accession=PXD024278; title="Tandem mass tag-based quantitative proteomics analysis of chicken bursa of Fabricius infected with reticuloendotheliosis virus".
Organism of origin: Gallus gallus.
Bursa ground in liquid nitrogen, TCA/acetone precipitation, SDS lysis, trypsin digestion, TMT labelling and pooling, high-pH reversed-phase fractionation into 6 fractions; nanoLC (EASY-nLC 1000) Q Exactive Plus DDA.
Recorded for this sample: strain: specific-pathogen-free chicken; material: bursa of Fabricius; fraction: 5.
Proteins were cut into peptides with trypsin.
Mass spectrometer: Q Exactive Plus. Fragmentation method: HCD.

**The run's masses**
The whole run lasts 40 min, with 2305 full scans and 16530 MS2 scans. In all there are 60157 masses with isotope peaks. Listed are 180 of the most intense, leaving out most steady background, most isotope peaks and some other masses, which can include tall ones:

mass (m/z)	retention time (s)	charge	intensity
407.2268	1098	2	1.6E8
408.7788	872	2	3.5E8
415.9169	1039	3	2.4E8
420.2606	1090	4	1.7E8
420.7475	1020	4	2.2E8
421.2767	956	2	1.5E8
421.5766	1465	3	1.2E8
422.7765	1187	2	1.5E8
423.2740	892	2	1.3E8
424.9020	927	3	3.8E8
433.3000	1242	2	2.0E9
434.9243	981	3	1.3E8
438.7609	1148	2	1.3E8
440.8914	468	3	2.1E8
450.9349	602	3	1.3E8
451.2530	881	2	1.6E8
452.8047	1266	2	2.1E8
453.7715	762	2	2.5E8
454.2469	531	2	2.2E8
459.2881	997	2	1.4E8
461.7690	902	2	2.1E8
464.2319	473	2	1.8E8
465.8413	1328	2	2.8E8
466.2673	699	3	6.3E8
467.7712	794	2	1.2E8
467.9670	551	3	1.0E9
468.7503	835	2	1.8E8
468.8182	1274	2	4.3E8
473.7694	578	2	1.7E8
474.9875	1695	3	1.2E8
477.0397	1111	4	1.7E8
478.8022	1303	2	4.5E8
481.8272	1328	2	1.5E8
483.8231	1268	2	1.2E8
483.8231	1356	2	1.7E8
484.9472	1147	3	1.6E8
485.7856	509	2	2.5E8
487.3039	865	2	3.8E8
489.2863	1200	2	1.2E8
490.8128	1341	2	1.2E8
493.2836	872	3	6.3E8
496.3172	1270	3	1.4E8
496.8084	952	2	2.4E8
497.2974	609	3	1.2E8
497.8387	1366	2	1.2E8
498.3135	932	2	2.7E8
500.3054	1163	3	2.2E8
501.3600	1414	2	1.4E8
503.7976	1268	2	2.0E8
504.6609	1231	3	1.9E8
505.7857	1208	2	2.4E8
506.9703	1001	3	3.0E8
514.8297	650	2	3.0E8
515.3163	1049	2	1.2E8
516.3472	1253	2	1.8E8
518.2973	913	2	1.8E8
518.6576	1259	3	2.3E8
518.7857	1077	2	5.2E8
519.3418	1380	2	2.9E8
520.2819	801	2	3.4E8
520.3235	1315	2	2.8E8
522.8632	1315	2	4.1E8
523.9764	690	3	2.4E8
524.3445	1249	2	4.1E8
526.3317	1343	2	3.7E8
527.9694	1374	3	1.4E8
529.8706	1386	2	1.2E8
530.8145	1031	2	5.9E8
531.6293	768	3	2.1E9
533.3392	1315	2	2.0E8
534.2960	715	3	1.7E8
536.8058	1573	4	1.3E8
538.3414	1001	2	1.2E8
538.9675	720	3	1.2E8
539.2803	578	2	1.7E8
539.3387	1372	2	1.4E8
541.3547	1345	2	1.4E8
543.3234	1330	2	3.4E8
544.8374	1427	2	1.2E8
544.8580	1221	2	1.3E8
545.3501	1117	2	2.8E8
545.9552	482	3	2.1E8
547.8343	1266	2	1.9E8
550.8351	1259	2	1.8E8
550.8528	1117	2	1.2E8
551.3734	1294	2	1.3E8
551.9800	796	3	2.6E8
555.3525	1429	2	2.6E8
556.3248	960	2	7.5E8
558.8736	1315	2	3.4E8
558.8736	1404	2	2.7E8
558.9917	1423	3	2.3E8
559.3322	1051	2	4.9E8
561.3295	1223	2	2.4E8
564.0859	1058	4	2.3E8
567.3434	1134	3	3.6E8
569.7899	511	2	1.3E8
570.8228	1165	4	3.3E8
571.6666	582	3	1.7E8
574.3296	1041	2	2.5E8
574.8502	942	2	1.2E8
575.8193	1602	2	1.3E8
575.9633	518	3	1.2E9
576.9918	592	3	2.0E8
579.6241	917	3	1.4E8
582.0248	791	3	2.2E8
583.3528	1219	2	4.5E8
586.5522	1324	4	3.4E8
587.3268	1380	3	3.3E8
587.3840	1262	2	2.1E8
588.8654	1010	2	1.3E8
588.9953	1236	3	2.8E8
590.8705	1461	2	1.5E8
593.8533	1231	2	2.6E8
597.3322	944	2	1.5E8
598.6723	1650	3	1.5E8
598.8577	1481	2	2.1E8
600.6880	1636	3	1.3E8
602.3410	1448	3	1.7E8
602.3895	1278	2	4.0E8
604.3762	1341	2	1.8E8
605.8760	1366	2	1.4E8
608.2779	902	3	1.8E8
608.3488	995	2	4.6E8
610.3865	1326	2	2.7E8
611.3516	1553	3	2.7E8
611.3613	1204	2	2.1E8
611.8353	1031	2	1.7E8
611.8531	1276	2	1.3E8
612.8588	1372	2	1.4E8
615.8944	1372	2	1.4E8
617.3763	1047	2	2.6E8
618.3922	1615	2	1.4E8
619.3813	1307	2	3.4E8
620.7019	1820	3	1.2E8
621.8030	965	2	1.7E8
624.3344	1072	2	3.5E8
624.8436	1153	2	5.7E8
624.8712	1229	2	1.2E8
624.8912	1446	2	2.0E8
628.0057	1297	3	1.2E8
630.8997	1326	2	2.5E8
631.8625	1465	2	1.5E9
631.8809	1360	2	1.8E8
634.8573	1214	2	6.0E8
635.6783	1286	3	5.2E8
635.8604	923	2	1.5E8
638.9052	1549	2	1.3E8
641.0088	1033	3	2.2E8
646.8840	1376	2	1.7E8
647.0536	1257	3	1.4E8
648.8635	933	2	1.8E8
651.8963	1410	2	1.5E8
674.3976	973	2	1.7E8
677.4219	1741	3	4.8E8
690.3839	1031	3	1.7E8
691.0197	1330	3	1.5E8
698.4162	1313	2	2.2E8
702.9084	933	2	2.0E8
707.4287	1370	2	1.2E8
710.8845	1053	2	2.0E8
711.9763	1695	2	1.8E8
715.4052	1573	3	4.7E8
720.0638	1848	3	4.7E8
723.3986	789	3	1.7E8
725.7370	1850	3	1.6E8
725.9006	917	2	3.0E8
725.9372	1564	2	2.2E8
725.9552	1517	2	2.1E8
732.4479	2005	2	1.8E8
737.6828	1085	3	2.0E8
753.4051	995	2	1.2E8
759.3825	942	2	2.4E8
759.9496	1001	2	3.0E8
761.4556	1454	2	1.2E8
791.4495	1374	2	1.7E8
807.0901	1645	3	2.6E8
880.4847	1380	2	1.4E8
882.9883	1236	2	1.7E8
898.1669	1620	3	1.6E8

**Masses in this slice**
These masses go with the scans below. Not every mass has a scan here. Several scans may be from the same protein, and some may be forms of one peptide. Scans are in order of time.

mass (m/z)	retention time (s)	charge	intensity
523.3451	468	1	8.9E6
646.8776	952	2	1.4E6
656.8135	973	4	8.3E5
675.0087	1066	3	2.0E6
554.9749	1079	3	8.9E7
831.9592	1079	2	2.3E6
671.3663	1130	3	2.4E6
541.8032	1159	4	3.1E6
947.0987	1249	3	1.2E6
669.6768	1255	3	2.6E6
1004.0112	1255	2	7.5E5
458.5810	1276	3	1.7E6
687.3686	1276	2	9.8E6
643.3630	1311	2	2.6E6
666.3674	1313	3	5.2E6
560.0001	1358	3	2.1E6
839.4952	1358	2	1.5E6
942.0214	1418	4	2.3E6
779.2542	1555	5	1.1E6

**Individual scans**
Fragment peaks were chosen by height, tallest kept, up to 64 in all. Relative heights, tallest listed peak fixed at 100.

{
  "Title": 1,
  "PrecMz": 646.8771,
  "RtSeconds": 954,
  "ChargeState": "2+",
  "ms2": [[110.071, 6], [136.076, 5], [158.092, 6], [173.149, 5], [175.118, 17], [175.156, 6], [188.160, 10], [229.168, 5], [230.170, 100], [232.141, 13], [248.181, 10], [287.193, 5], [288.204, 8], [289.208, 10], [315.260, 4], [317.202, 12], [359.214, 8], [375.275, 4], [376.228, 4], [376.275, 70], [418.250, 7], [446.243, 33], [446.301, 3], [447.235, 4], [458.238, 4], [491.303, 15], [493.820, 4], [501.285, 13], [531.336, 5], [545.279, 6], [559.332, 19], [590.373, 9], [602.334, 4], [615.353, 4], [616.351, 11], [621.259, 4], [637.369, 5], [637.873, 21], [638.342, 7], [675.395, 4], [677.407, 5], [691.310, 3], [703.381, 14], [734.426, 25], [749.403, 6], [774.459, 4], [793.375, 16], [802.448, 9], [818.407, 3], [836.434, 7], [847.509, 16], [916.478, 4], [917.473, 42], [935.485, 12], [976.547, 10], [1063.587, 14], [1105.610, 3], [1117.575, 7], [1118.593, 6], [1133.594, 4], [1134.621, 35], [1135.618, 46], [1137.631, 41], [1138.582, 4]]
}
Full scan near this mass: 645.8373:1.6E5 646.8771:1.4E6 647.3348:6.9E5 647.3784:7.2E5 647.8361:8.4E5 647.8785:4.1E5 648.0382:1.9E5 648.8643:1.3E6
Peak labels: 376.275 y1 +K[TMT6plex], 491.303 y2 +D, 590.373 y3 +V, 677.407 y4 +S, 734.426 y5 +G, 847.509 y6 +L, 976.547 y7 +E, 317.202 b1 +[TMT6plex]-S, 446.243 b2 +E, 559.332 b3 +L, 616.351 b4 +G, 703.381 b5 +S, 802.448 b6 +V, 917.473 b7 +D, 289.208 a1, 418.250 a2, 531.336 a3, 774.459 a6, 637.873 prec-H2O^2+, 230.170 cleaved tag
Interpretation: [TMT6plex]-SELGSVDK[TMT6plex]
Probability: 0.99
Source protein: Nucleoporin NUP188 (NUP188, A0A8V1A9R3)

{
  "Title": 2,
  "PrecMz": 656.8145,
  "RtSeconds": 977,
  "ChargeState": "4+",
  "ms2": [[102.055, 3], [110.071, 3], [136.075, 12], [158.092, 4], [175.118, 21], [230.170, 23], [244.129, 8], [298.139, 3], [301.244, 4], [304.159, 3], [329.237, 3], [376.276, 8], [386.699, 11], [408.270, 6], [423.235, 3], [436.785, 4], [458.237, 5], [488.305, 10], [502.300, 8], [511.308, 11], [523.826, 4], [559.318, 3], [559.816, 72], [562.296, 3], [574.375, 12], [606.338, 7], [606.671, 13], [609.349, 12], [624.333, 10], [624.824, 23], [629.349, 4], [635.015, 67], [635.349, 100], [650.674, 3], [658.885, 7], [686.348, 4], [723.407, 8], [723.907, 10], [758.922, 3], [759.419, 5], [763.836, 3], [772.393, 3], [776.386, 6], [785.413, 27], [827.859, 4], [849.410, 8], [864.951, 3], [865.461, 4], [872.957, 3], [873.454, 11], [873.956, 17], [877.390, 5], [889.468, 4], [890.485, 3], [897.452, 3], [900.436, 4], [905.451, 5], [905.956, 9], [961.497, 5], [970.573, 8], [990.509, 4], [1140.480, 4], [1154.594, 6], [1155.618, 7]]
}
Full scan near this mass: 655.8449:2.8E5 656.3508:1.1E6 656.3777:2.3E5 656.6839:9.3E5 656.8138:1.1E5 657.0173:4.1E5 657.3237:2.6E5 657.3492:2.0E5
Peak labels: 175.118 y1 +R, 423.235 y3 +TF, 827.859 y14^2+, 877.390 y15^2+ +V, 772.393 b5, 386.699 b5^2+, 158.092 y1-NH3, 102.055 immonium E, 110.071 immonium H, 136.075 immonium Y, 230.170 cleaved tag
Interpretation: [TMT6plex]-HAGYNVVEMNASDDRSPETFR
Probability: 0.90
Source protein: Chromosome transmission fidelity protein 18 homolog (CHTF18, A0A8V0Z6W8)

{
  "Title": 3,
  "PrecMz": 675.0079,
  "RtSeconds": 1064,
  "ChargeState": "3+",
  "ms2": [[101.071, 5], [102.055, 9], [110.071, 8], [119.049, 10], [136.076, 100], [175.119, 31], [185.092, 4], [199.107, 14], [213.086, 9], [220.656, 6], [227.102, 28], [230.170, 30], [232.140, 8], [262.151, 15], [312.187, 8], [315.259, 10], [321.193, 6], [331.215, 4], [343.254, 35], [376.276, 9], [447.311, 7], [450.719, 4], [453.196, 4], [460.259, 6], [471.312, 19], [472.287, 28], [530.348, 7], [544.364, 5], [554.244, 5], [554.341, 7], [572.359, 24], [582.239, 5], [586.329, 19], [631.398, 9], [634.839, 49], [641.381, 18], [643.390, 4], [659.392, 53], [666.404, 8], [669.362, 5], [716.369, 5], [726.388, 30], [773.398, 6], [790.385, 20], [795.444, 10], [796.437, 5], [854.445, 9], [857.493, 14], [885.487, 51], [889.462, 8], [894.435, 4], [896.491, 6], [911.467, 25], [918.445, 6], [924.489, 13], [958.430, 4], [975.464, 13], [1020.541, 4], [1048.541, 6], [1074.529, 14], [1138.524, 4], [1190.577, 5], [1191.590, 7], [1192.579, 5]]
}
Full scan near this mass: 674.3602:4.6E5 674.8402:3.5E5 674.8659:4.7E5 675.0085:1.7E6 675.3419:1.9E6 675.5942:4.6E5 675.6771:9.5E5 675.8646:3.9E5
Peak labels: 175.119 y1 +R, 262.151 y2 +S, 472.287 y4 +PI, 586.329 y5 +N, 790.385 y7 +GM[Oxidation], 918.445 y8 +Q, 975.464 y9 +G, 1138.524 y10 +Y, 343.254 b1 +[TMT6plex]-L, 471.312 b2 +Q, 572.359 b3 +T, 659.392 b4 +S, 885.487 b6 +PE, 1048.541 b7 +Y, 669.362 y6-CH4SO, 726.388 y7-CH4SO, 854.445 y8-CH4SO, 450.719 y8-H2O^2+, 911.467 y9-CH4SO, 958.430 y9-NH3, 1074.529 y10-CH4SO, 641.381 b4-H2O, 315.259 a1, 544.364 a3, 631.398 a4, 857.493 a6, 185.092 internal-SP, 199.107 internal-PE-CO, 227.102 internal-PE, 101.071 immonium Q, 102.055 immonium E, 136.076 immonium Y, 230.170 cleaved tag
Interpretation: [TMT6plex]-LQTSPEYGQGM[Oxidation]NPISR
Probability: 0.99
Source protein: Double-stranded RNA-binding protein Staufen homolog 1 (STAU1, F1NHD1)

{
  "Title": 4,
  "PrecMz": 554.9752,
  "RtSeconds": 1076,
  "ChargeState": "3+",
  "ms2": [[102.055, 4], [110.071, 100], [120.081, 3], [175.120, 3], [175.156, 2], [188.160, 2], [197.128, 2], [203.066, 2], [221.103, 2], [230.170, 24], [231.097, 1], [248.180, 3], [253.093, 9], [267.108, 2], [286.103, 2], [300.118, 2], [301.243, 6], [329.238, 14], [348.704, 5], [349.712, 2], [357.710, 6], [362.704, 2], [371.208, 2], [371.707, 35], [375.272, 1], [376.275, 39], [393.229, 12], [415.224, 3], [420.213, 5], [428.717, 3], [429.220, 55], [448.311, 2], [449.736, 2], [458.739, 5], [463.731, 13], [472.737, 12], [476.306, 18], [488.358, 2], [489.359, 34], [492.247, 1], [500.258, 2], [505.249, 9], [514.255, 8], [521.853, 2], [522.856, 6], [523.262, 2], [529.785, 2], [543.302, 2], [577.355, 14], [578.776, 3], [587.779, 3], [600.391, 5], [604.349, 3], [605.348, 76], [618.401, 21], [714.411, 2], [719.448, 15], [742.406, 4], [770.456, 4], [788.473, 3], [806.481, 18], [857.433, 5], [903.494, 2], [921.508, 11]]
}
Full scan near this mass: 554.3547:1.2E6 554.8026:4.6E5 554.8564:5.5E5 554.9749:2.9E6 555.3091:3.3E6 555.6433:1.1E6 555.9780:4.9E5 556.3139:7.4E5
Peak labels: 376.275 y1 +K[TMT6plex], 489.359 y2 +L, 618.401 y3 +E, 719.448 y4 +T, 806.481 y5 +S, 921.508 y6 +D, 529.785 y7^2+ +H, 329.238 b1 +[TMT6plex]-V, 476.306 b2 +F, 605.348 b3 +E, 742.406 b4 +H, 371.707 b4^2+, 857.433 b5 +D, 429.220 b5^2+, 472.737 b6^2+ +S, 523.262 b7^2+ +T, 587.779 b8^2+ +E, 600.391 y3-H2O, 788.473 y5-H2O, 903.494 y6-H2O, 362.704 b4-H2O^2+, 420.213 b5-H2O^2+, 463.731 b6-H2O^2+, 514.255 b7-H2O^2+, 578.776 b8-H2O^2+, 301.243 a1, 448.311 a2, 577.355 a3, 714.411 a4, 203.066 internal-DS, 231.097 internal-TE, 253.093 internal-HD, 267.108 internal-EH, 102.055 immonium E, 110.071 immonium H, 120.081 immonium F, 230.170 cleaved tag
Interpretation: [TMT6plex]-VFEHDSTELK[TMT6plex]
Probability: 0.99
Source protein: S-formylglutathione hydrolase (ESD, A0A8V0XAV4)

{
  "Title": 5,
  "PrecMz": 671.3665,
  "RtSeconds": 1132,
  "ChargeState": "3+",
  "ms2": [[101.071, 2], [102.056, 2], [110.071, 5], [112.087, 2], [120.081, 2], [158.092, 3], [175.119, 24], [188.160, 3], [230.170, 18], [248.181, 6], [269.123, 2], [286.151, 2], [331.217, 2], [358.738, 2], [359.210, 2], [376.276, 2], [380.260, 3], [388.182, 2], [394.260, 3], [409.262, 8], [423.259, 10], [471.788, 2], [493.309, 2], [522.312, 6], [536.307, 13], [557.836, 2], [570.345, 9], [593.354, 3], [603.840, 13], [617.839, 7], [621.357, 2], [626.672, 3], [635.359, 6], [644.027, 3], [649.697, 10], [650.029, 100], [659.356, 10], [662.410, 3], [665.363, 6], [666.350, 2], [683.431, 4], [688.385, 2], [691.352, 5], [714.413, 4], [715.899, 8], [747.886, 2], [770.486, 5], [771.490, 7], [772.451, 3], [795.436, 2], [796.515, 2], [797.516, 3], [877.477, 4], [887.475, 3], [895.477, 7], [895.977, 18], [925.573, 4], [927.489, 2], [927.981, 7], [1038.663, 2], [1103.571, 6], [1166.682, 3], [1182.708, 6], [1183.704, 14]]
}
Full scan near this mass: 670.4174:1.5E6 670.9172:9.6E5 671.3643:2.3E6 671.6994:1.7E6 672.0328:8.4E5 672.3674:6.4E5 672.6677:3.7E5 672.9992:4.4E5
Peak labels: 175.119 y1 +R, 359.210 b1 +[TMT6plex]-E, 358.738 b2^2+ +K[TMT6plex], 423.259 b3^2+ +E, 471.788 b4^2+ +P, 536.307 b5^2+ +E, 617.839 b6^2+ +Y, 691.352 b7^2+ +M[Oxidation], 158.092 y1-NH3, 286.151 y2-H2O, 388.182 y3-NH3, 714.413 y6-CH4SO, 877.477 y7-CH4SO, 1103.571 y9-CH4SO, 795.436 b9-H2O^2+, 331.217 a1, 650.029 prec-CH4SO^3+, 665.363 prec-H2O^3+, 102.056 immonium E, 112.087 immonium R-NH3, 230.170 cleaved tag
Interpretation: [TMT6plex]-EK[TMT6plex]EPEYM[Oxidation]LITER
Probability: 0.99
Source protein: Double-stranded RNA-binding protein Staufen homolog 1 (STAU1, F1NHD1)

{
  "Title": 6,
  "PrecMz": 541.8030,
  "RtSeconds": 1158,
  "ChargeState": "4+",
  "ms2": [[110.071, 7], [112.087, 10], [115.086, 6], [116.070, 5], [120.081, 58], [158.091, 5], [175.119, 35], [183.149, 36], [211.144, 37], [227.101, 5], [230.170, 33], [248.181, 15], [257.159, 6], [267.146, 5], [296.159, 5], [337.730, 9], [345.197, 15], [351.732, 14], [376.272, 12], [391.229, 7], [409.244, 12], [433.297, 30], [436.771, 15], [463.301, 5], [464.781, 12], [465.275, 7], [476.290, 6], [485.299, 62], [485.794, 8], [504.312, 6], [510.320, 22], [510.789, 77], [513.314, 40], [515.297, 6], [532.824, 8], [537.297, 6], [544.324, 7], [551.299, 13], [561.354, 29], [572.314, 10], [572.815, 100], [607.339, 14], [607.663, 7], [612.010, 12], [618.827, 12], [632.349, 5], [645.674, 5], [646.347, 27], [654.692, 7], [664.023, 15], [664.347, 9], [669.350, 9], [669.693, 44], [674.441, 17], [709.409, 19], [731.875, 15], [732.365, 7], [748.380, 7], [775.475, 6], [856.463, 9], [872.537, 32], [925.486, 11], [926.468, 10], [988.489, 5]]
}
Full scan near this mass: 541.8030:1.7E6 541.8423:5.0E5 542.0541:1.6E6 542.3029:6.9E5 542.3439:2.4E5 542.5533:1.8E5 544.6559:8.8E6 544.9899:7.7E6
Peak labels: 175.119 y1 +R, 513.314 y4 +PIQ, 257.159 y4^2+, 510.789 y8^2+, 618.827 y10^2+ +TD, 731.875 y12^2+ +PE, 607.339 y13^3+ +K[TMT6plex], 345.197 b1 +[TMT6plex]-D, 351.732 b2^2+ +K[TMT6plex], 464.781 b4^2+ +PE, 515.297 b5^2+ +T, 572.815 b6^2+ +D, 646.347 b7^2+ +F, 551.299 b10^3+ +FGR, 664.023 b13^3+ +PIQ, 158.091 y1-NH3, 709.409 y6-NH3, 537.297 prec-H2O^4+, 183.149 internal-PI-CO, 211.144 internal-PI, 227.101 internal-PE, 112.087 immonium R-NH3, 120.081 immonium F, 230.170 cleaved tag
Interpretation: [TMT6plex]-DK[TMT6plex]PETDFFGRPIQR
Probability: 0.99
Source protein: Chromosome transmission fidelity protein 18 homolog (CHTF18, A0A8V0Z6W8)

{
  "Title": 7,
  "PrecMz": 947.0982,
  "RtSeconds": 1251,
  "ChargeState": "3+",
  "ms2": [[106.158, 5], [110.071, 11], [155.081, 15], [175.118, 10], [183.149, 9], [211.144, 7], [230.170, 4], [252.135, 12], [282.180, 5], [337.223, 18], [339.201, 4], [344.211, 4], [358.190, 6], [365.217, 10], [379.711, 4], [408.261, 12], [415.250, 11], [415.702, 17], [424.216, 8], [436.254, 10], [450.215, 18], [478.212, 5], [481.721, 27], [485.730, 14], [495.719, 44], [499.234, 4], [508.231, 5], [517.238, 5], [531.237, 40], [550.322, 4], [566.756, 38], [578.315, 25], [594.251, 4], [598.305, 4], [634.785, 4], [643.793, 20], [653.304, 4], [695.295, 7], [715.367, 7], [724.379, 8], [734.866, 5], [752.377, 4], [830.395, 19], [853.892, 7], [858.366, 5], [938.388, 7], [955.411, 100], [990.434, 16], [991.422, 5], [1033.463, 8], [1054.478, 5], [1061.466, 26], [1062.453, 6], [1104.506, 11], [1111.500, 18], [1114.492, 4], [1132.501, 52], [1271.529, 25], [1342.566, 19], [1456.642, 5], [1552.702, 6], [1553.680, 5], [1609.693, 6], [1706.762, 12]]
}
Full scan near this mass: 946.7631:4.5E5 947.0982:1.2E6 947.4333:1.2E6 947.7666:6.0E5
Peak labels: 175.118 y1 +R, 594.251 y4 +C[Carbamidomethyl]C[Carbamidomethyl]V, 695.295 y5 +T, 858.366 y6 +Y, 955.411 y7 +P, 478.212 y7^2+, 1054.478 y8 +V, 1111.500 y9 +G, 1271.529 y10 +C[Carbamidomethyl], 1342.566 y11 +A, 1552.702 y13 +PL, 1706.762 y15 +PG, 853.892 y15^2+, 1062.453 y19^2+, 344.211 b1 +[TMT6plex]-N, 415.250 b2 +A, 578.315 b3 +Y, 715.367 b4 +H, 358.190 b4^2+, 830.395 b5 +D, 415.702 b5^2+, 990.434 b6 +C[Carbamidomethyl], 495.719 b6^2+, 1061.466 b7 +A, 531.237 b7^2+, 1132.501 b8 +A, 566.756 b8^2+, 643.793 b10^2+ +PG, 938.388 y7-NH3, 1114.492 b8-H2O, 634.785 b10-H2O^2+, 550.322 a3, 1033.463 a7, 1104.506 a8, 155.081 internal-PG, 183.149 internal-PL-CO, 211.144 internal-PL, 252.135 internal-PGP, 282.180 internal-PLA, 339.201 internal-GPLA, 365.217 internal-PGPL, 436.254 internal-PGPLA, 499.234 internal-PLAC[Carbamidomethyl]G, 598.305 internal-PLAC[Carbamidomethyl]GV, 110.071 immonium H, 230.170 cleaved tag
Interpretation: [TMT6plex]-NAYHDC[Carbamidomethyl]AAPGPLAC[Carbamidomethyl]GVPYTC[Carbamidomethyl]C[Carbamidomethyl]VR with an M+1 precursor
Probability: 0.99
Source protein: Tetraspanin (TSPAN15, F1NZ33)

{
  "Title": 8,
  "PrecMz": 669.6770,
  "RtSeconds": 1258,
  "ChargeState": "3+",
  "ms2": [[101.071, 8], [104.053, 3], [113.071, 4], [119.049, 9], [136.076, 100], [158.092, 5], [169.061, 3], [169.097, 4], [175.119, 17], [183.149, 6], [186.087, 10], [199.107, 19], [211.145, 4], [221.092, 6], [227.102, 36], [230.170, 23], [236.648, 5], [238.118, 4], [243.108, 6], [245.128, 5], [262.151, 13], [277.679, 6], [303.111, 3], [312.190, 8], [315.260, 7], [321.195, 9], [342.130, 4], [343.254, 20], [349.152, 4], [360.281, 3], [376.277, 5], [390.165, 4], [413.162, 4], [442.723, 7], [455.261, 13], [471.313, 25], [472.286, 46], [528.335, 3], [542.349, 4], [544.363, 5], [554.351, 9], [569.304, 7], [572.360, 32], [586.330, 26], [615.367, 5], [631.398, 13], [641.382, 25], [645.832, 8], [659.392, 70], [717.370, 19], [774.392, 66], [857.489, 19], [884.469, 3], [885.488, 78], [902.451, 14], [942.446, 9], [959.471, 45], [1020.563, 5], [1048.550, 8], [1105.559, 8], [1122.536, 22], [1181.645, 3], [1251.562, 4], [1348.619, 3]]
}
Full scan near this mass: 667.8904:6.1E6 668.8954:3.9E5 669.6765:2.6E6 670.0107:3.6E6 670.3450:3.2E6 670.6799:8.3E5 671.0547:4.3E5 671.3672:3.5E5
Against scan 3, this peptide measures about 15.99 Da lighter. Shared peaks include scan 3's b3, b4, b6, b7, y1, y2, y4 and y5. Shifted by that mass: that scan's y7 to 774.392, y8 to 902.451, y9 to 959.471, y10 to 1122.536.
Peak labels: 175.119 y1 +R, 262.151 y2 +S, 472.286 y4 +PI, 236.648 y4^2+, 586.330 y5 +N, 717.370 y6 +M, 774.392 y7 +G, 902.451 y8 +Q, 959.471 y9 +G, 1122.536 y10 +Y, 1348.619 y12 +PE, 343.254 b1 +[TMT6plex]-L, 471.313 b2 +Q, 572.360 b3 +T, 659.392 b4 +S, 885.488 b6 +PE, 1048.550 b7 +Y, 158.092 y1-NH3, 455.261 y4-NH3, 569.304 y5-NH3, 442.723 y8-H2O^2+, 942.446 y9-NH3, 554.351 b3-H2O, 641.382 b4-H2O, 315.260 a1, 544.363 a3, 631.398 a4, 857.489 a6, 183.149 internal-PI-CO, 186.087 internal-GQ, 199.107 internal-PE-CO, 211.145 internal-PI, 221.092 internal-YG, 227.102 internal-PE, 243.108 internal-GQG, 303.111 internal-GMN, 349.152 internal-YGQ, 390.165 internal-PEY, 101.071 immonium Q, 104.053 immonium M, 136.076 immonium Y, 230.170 cleaved tag
Interpretation: [TMT6plex]-LQTSPEYGQGMNPISR
Probability: 0.99
Source protein: Double-stranded RNA-binding protein Staufen homolog 1 (STAU1, F1NHD1)

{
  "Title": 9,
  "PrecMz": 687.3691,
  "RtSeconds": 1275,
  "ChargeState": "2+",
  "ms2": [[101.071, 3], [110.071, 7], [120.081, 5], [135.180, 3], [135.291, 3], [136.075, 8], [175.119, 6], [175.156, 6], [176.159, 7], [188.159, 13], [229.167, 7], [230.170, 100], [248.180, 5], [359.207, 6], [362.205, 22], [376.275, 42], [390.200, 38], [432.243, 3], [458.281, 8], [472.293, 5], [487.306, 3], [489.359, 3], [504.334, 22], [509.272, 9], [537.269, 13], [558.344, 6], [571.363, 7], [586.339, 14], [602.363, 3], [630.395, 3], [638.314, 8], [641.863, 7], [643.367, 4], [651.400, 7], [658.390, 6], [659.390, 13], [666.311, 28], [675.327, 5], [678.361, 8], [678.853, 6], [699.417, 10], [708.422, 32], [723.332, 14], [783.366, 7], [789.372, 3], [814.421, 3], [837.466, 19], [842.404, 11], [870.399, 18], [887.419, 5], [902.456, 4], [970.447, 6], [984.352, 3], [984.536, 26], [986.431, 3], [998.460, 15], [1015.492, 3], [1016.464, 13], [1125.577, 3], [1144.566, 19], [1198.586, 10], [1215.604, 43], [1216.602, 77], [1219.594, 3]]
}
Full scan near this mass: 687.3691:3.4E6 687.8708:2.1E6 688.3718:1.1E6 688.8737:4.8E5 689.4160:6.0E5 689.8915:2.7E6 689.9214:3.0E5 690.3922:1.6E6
Peak labels: 376.275 y1 +K[TMT6plex], 504.334 y2 +Q, 651.400 y3 +F, 708.422 y4 +G, 837.466 y5 +E, 984.536 y6 +F, 390.200 b1 +[TMT6plex]-C[Carbamidomethyl], 537.269 b2 +F, 666.311 b3 +E, 723.332 b4 +G, 870.399 b5 +F, 998.460 b6 +Q, 487.306 y2-NH3, 362.205 a1, 509.272 a2, 638.314 a3, 842.404 a5, 678.361 prec-H2O^2+, 678.853 prec-NH3^2+, 101.071 immonium Q, 120.081 immonium F, 230.170 cleaved tag
Interpretation: [TMT6plex]-C[Carbamidomethyl]FEGFQK[TMT6plex]
Probability: 0.99
Source protein: S-formylglutathione hydrolase (ESD, A0A8V0XAV4)

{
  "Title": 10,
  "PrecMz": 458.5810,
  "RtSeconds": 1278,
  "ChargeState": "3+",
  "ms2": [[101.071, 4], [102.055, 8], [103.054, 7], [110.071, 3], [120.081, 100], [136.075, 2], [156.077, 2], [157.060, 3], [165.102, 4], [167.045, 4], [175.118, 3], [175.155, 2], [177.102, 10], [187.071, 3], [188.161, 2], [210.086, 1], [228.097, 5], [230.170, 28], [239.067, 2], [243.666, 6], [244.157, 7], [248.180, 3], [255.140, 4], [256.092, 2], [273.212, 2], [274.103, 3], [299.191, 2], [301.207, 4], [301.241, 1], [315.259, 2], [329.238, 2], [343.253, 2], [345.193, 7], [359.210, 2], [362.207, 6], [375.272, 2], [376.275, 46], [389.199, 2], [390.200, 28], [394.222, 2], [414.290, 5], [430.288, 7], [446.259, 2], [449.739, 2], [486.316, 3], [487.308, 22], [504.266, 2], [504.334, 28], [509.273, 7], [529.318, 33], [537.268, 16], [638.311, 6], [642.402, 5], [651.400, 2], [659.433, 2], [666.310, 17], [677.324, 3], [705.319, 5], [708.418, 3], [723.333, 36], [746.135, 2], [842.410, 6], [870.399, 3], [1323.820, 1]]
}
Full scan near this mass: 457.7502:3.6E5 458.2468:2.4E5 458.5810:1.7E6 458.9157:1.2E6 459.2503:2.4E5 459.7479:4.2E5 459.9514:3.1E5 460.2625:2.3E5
Same neutral mass as scan 9, in a different charge state and at about the same time. The peaks in common include scan 9's b2, b3, b4, b5, y1, y2, y3 and y4.
Peak labels: 376.275 y1 +K[TMT6plex], 504.334 y2 +Q, 651.400 y3 +F, 708.418 y4 +G, 390.200 b1 +[TMT6plex]-C[Carbamidomethyl], 537.268 b2 +F, 666.310 b3 +E, 723.333 b4 +G, 870.399 b5 +F, 487.308 y2-NH3, 244.157 y2-NH3^2+, 705.319 b4-H2O, 362.207 a1, 509.273 a2, 638.311 a3, 842.410 a5, 187.071 internal-EG, 101.071 immonium Q, 102.055 immonium E, 120.081 immonium F, 230.170 cleaved tag
Interpretation: [TMT6plex]-C[Carbamidomethyl]FEGFQK[TMT6plex]
Probability: 0.99
Source protein: S-formylglutathione hydrolase (ESD, A0A8V0XAV4)

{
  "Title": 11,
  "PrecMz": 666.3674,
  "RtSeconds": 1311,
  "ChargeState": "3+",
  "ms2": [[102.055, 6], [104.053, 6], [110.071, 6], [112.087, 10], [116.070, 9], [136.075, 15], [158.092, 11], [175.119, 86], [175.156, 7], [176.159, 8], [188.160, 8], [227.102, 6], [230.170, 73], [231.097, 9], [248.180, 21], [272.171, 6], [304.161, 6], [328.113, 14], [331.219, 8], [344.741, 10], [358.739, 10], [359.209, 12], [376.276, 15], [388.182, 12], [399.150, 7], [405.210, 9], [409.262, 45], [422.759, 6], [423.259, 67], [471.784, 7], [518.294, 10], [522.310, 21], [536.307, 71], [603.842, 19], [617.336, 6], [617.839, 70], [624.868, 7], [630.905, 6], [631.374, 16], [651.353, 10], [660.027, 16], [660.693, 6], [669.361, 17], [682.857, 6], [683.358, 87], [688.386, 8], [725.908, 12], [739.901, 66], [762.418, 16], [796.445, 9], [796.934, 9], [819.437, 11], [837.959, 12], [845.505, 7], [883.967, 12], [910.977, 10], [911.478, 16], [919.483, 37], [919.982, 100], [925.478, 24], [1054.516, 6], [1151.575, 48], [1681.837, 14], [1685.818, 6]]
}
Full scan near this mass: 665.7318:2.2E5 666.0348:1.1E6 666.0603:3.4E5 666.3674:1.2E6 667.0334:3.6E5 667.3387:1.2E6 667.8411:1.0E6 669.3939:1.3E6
Peak labels: 175.119 y1 +R, 304.161 y2 +E, 405.210 y3 +T, 518.294 y4 +I, 631.374 y5 +L, 762.418 y6 +M, 925.478 y7 +Y, 1054.516 y8 +E, 1151.575 y9 +P, 819.437 y11^2+ +K[TMT6plex]E, 359.209 b1 +[TMT6plex]-E, 358.739 b2^2+ +K[TMT6plex], 845.505 b3 +E, 423.259 b3^2+, 471.784 b4^2+ +P, 536.307 b5^2+ +E, 617.839 b6^2+ +Y, 683.358 b7^2+ +M, 739.901 b8^2+ +L, 796.445 b9^2+ +I, 911.478 b11^2+ +TE, 158.092 y1-NH3, 388.182 y3-NH3, 837.959 b10-H2O^2+, 331.219 a1, 660.027 prec-H2O^3+, 227.102 internal-EP, 231.097 internal-TE, 102.055 immonium E, 104.053 immonium M, 112.087 immonium R-NH3, 136.075 immonium Y, 230.170 cleaved tag
Interpretation: [TMT6plex]-EK[TMT6plex]EPEYMLITER with an M+1 precursor
Probability: 0.99
Source protein: Double-stranded RNA-binding protein Staufen homolog 1 (STAU1, F1NHD1)

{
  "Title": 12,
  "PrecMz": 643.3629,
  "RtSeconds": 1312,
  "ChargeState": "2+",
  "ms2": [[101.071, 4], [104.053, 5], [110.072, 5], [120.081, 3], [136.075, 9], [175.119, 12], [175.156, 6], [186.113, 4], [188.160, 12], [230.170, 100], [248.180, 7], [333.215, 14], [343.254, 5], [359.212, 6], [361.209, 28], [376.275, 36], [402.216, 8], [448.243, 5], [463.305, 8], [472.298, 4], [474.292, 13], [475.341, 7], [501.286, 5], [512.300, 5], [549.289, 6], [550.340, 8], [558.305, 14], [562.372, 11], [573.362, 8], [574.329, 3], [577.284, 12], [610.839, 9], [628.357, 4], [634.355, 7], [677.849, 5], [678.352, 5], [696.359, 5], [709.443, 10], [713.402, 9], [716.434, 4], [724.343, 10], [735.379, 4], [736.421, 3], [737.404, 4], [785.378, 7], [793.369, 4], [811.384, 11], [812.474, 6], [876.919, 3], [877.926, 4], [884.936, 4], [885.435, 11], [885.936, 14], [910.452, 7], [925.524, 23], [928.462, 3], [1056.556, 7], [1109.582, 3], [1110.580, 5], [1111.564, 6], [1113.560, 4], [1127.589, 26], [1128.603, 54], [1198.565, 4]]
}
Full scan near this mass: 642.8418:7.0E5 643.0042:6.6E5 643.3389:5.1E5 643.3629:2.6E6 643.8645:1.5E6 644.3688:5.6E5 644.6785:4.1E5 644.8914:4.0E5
Peak labels: 376.275 y1 +K[TMT6plex], 475.341 y2 +V, 562.372 y3 +S, 709.443 y4 +F, 925.524 y6 +SE, 361.209 b1 +[TMT6plex]-M, 448.243 b2 +S, 577.284 b3 +E, 811.384 b5 +FS, 910.452 b6 +V, 793.369 b5-H2O, 333.215 a1, 549.289 a3, 634.355 prec-H2O^2+, 104.053 immonium M, 120.081 immonium F, 230.170 cleaved tag
Interpretation: [TMT6plex]-MSEFSVK[TMT6plex]
Probability: 0.99
Source protein: Inter-alpha-trypsin inhibitor heavy chain 5 (ITIH5, A0A8V0XQ82)
Looks chimeric with: [TMT6plex]-MLVYSSK[TMT6plex], charge 2, m/z 643.38; its peaks: 463.305 y2, 474.292 b2, 550.340 y3, 573.362 b3, 713.402 y4, 736.421 b4, 812.474 y5

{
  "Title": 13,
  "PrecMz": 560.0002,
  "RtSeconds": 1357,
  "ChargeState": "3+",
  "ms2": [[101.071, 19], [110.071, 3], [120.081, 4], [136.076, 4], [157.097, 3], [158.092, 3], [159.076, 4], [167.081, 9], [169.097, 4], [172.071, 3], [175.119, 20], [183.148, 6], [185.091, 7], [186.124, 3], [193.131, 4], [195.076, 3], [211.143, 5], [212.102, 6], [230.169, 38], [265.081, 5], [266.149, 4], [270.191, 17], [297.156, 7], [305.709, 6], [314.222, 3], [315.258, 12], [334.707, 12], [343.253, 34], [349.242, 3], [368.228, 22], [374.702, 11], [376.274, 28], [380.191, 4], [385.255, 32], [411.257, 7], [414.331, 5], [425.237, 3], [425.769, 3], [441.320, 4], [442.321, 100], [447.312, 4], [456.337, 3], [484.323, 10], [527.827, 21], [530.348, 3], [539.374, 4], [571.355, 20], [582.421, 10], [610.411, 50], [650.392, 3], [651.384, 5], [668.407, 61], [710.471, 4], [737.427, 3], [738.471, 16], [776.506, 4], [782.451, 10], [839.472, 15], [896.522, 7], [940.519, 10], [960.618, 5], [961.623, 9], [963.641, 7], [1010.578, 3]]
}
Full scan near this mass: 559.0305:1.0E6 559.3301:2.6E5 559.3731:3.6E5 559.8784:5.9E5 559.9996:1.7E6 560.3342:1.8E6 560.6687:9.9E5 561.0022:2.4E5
Peak labels: 175.119 y1 +R, 385.255 y3 +PI, 193.131 y3^2+, 484.323 y4 +V, 571.355 y5 +S, 668.407 y6 +P, 334.707 y6^2+, 782.451 y7 +N, 839.472 y8 +G, 940.519 y9 +T, 343.253 b1 +[TMT6plex]-I, 442.321 b2 +V, 539.374 b3 +P, 610.411 b4 +A, 738.471 b5 +Q, 1010.578 b8 +TGN, 158.092 y1-NH3, 270.191 y2-H2O, 368.228 y3-NH3, 650.392 y6-H2O, 651.384 y6-NH3, 315.258 a1, 414.331 a2, 710.471 a5, 157.097 internal-PS-CO, 159.076 internal-TG, 167.081 internal-PS-H2O, 169.097 internal-PA, 172.071 internal-GN, 183.148 internal-PI-CO, 185.091 internal-PS, 211.143 internal-PI, 212.102 internal-NP, 297.156 internal-PAQ, 101.071 immonium Q, 230.169 cleaved tag
Interpretation: [TMT6plex]-IVPAQTGNPSVPIR
Probability: 0.99
Source protein: Major histocompatibility complex B, class II beta chain DMB2 (DMB2, A0A8V0XAR1)

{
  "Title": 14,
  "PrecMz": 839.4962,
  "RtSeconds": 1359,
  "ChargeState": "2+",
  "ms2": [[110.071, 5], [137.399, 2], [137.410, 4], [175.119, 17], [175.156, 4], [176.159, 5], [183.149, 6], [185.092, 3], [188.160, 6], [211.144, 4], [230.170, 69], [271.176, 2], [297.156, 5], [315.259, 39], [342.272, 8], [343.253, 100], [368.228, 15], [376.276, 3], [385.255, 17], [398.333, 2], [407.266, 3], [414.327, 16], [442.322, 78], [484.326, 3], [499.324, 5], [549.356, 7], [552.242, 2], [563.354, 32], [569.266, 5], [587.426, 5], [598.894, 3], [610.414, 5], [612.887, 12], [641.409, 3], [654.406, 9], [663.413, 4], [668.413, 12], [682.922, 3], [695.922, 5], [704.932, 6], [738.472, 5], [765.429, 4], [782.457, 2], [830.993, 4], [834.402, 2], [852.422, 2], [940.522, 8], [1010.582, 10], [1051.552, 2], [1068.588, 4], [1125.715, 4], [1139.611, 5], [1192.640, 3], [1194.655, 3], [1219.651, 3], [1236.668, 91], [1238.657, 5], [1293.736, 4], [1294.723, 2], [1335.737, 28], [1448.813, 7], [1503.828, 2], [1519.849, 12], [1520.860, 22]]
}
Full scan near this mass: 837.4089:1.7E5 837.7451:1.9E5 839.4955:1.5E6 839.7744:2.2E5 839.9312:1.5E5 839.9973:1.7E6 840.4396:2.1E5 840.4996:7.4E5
The same neutral mass as scan 13, in a different charge state and at about the same time. Recurring here: scan 13's b5, b8, y1, y3, y4, y6, y7 and y9.
Peak labels: 175.119 y1 +R, 385.255 y3 +PI, 484.326 y4 +V, 668.413 y6 +PS, 782.457 y7 +N, 940.522 y9 +TG, 1068.588 y10 +Q, 1139.611 y11 +A, 1236.668 y12 +P, 1335.737 y13 +V, 343.253 b1 +[TMT6plex]-I, 442.322 b2 +V, 610.414 b4 +PA, 738.472 b5 +Q, 1010.582 b8 +TGN, 1194.655 b10 +PS, 1293.736 b11 +V, 271.176 y2-NH3, 368.228 y3-NH3, 765.429 y7-NH3, 1051.552 y10-NH3, 1219.651 y12-NH3, 315.259 a1, 414.327 a2, 830.993 prec-NH3^2+, 183.149 internal-PI-CO, 185.092 internal-PS, 211.144 internal-PI, 297.156 internal-PAQ, 569.266 internal-PAQTGN, 230.170 cleaved tag
Interpretation: [TMT6plex]-IVPAQTGNPSVPIR
Probability: 0.99
Source protein: Major histocompatibility complex B, class II beta chain DMB2 (DMB2, A0A8V0XAR1)

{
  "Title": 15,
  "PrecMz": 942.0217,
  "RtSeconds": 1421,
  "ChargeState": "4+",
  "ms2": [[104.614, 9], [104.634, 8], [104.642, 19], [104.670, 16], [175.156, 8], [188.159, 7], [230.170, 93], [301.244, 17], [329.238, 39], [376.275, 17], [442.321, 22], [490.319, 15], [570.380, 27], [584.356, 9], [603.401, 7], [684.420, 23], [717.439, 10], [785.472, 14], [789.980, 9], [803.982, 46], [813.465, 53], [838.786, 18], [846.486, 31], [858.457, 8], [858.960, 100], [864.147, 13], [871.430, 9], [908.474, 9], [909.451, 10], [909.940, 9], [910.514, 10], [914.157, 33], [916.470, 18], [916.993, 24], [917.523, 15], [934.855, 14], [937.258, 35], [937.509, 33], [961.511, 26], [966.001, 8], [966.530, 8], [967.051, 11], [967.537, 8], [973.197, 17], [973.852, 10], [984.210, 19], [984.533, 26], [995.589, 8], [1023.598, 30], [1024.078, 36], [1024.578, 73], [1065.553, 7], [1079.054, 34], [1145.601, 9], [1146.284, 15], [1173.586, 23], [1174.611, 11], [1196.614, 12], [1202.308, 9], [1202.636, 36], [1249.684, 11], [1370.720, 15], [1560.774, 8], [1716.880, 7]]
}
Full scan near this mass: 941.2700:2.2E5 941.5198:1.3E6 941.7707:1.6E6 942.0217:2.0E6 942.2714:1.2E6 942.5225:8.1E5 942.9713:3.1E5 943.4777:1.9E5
Peak labels: 376.275 y1 +K[TMT6plex], 490.319 y2 +N, 603.401 y3 +L, 717.439 y4 +N, 846.486 y5 +E, 961.511 y6 +D, 1173.586 y8 +PD, 858.960 y11^2+ +GK[TMT6plex]E, 916.470 y12^2+ +N[Deamidated], 966.001 y13^2+ +V, 1079.054 y15^2+ +PE, 838.786 y16^3+ +K[TMT6plex], 1370.720 y18^2+ +PE, 914.157 y18^3+, 984.210 y20^3+ +PL, 1145.601 y24^3+, 329.238 b1 +[TMT6plex]-V, 442.321 b2 +L, 570.380 b3 +Q, 684.420 b4 +N, 813.465 b5 +E, 910.514 b6 +P, 1023.598 b7 +L, 1249.684 b9 +PE, 803.982 b10^2+ +K[TMT6plex], 1024.078 b14^2+, 864.147 b17^3+ +GK[TMT6plex]E, 934.855 b19^3+ +PD, 973.197 b20^3+ +D, 301.244 a1, 785.472 a5, 937.258 prec-NH3^4+, 584.356 internal-PEK[TMT6plex], 230.170 cleaved tag, 937.509 prec-NH3^4+ isotope, 1024.578 b14^2+ isotope
Interpretation: [TMT6plex]-VLQNEPLPEK[TMT6plex]PEVN[Deamidated]GK[TMT6plex]EPDDENLNK[TMT6plex] with an M+2 precursor
Probability: 0.90
Source protein: Double-stranded RNA-binding protein Staufen homolog 1 (STAU1, F1NHD1)

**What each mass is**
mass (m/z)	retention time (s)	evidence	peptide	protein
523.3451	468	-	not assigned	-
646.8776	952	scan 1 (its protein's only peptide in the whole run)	[TMT6plex]-SELGSVDK[TMT6plex]	NUP188 (rests on one peptide)
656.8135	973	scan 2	[TMT6plex]-HAGYNVVEMNASDDRSPETFR	CHTF18
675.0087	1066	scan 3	[TMT6plex]-LQTSPEYGQGM[Oxidation]NPISR	STAU1
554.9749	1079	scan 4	[TMT6plex]-VFEHDSTELK[TMT6plex]	ESD
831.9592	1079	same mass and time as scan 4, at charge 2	[TMT6plex]-VFEHDSTELK[TMT6plex]	ESD
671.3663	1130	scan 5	[TMT6plex]-EK[TMT6plex]EPEYM[Oxidation]LITER	STAU1
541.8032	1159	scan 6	[TMT6plex]-DK[TMT6plex]PETDFFGRPIQR	CHTF18
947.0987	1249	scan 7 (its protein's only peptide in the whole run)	[TMT6plex]-NAYHDC[Carbamidomethyl]AAPGPLAC[Carbamidomethyl]GVPYTC[Carbamidomethyl]C[Carbamidomethyl]VR with an M+1 precursor	TSPAN15 (rests on one peptide)
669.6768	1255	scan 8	[TMT6plex]-LQTSPEYGQGMNPISR	STAU1
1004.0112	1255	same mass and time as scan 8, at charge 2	[TMT6plex]-LQTSPEYGQGMNPISR	STAU1
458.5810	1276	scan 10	[TMT6plex]-C[Carbamidomethyl]FEGFQK[TMT6plex]	ESD
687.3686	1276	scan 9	[TMT6plex]-C[Carbamidomethyl]FEGFQK[TMT6plex]	ESD
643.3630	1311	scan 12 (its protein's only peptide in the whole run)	[TMT6plex]-MSEFSVK[TMT6plex]	ITIH5 (rests on one peptide)
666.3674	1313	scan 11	[TMT6plex]-EK[TMT6plex]EPEYMLITER with an M+1 precursor	STAU1
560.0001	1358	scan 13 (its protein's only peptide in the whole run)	[TMT6plex]-IVPAQTGNPSVPIR	DMB2 (rests on one peptide)
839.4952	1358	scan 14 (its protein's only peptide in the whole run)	[TMT6plex]-IVPAQTGNPSVPIR	DMB2 (rests on one peptide)
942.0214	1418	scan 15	[TMT6plex]-VLQNEPLPEK[TMT6plex]PEVN[Deamidated]GK[TMT6plex]EPDDENLNK[TMT6plex] with an M+2 precursor	STAU1
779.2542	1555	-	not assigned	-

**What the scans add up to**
- Scans 2 and 6: 2 peptides of Chromosome transmission fidelity protein 18 homolog (CHTF18, A0A8V0Z6W8). These scans cover residues 374-394 and 925-938 of its 990 residues.
- Scans 3, 5, 8, 11 and 15: 3 peptides of Double-stranded RNA-binding protein Staufen homolog 1 (STAU1, F1NHD1). These scans cover residues 249-273, 365-380 and 390-401 of its 690 residues.
- Scans 4, 9 and 10: 2 peptides of S-formylglutathione hydrolase (ESD, A0A8V0XAV4). These scans cover residues 11-27 of its 269 residues.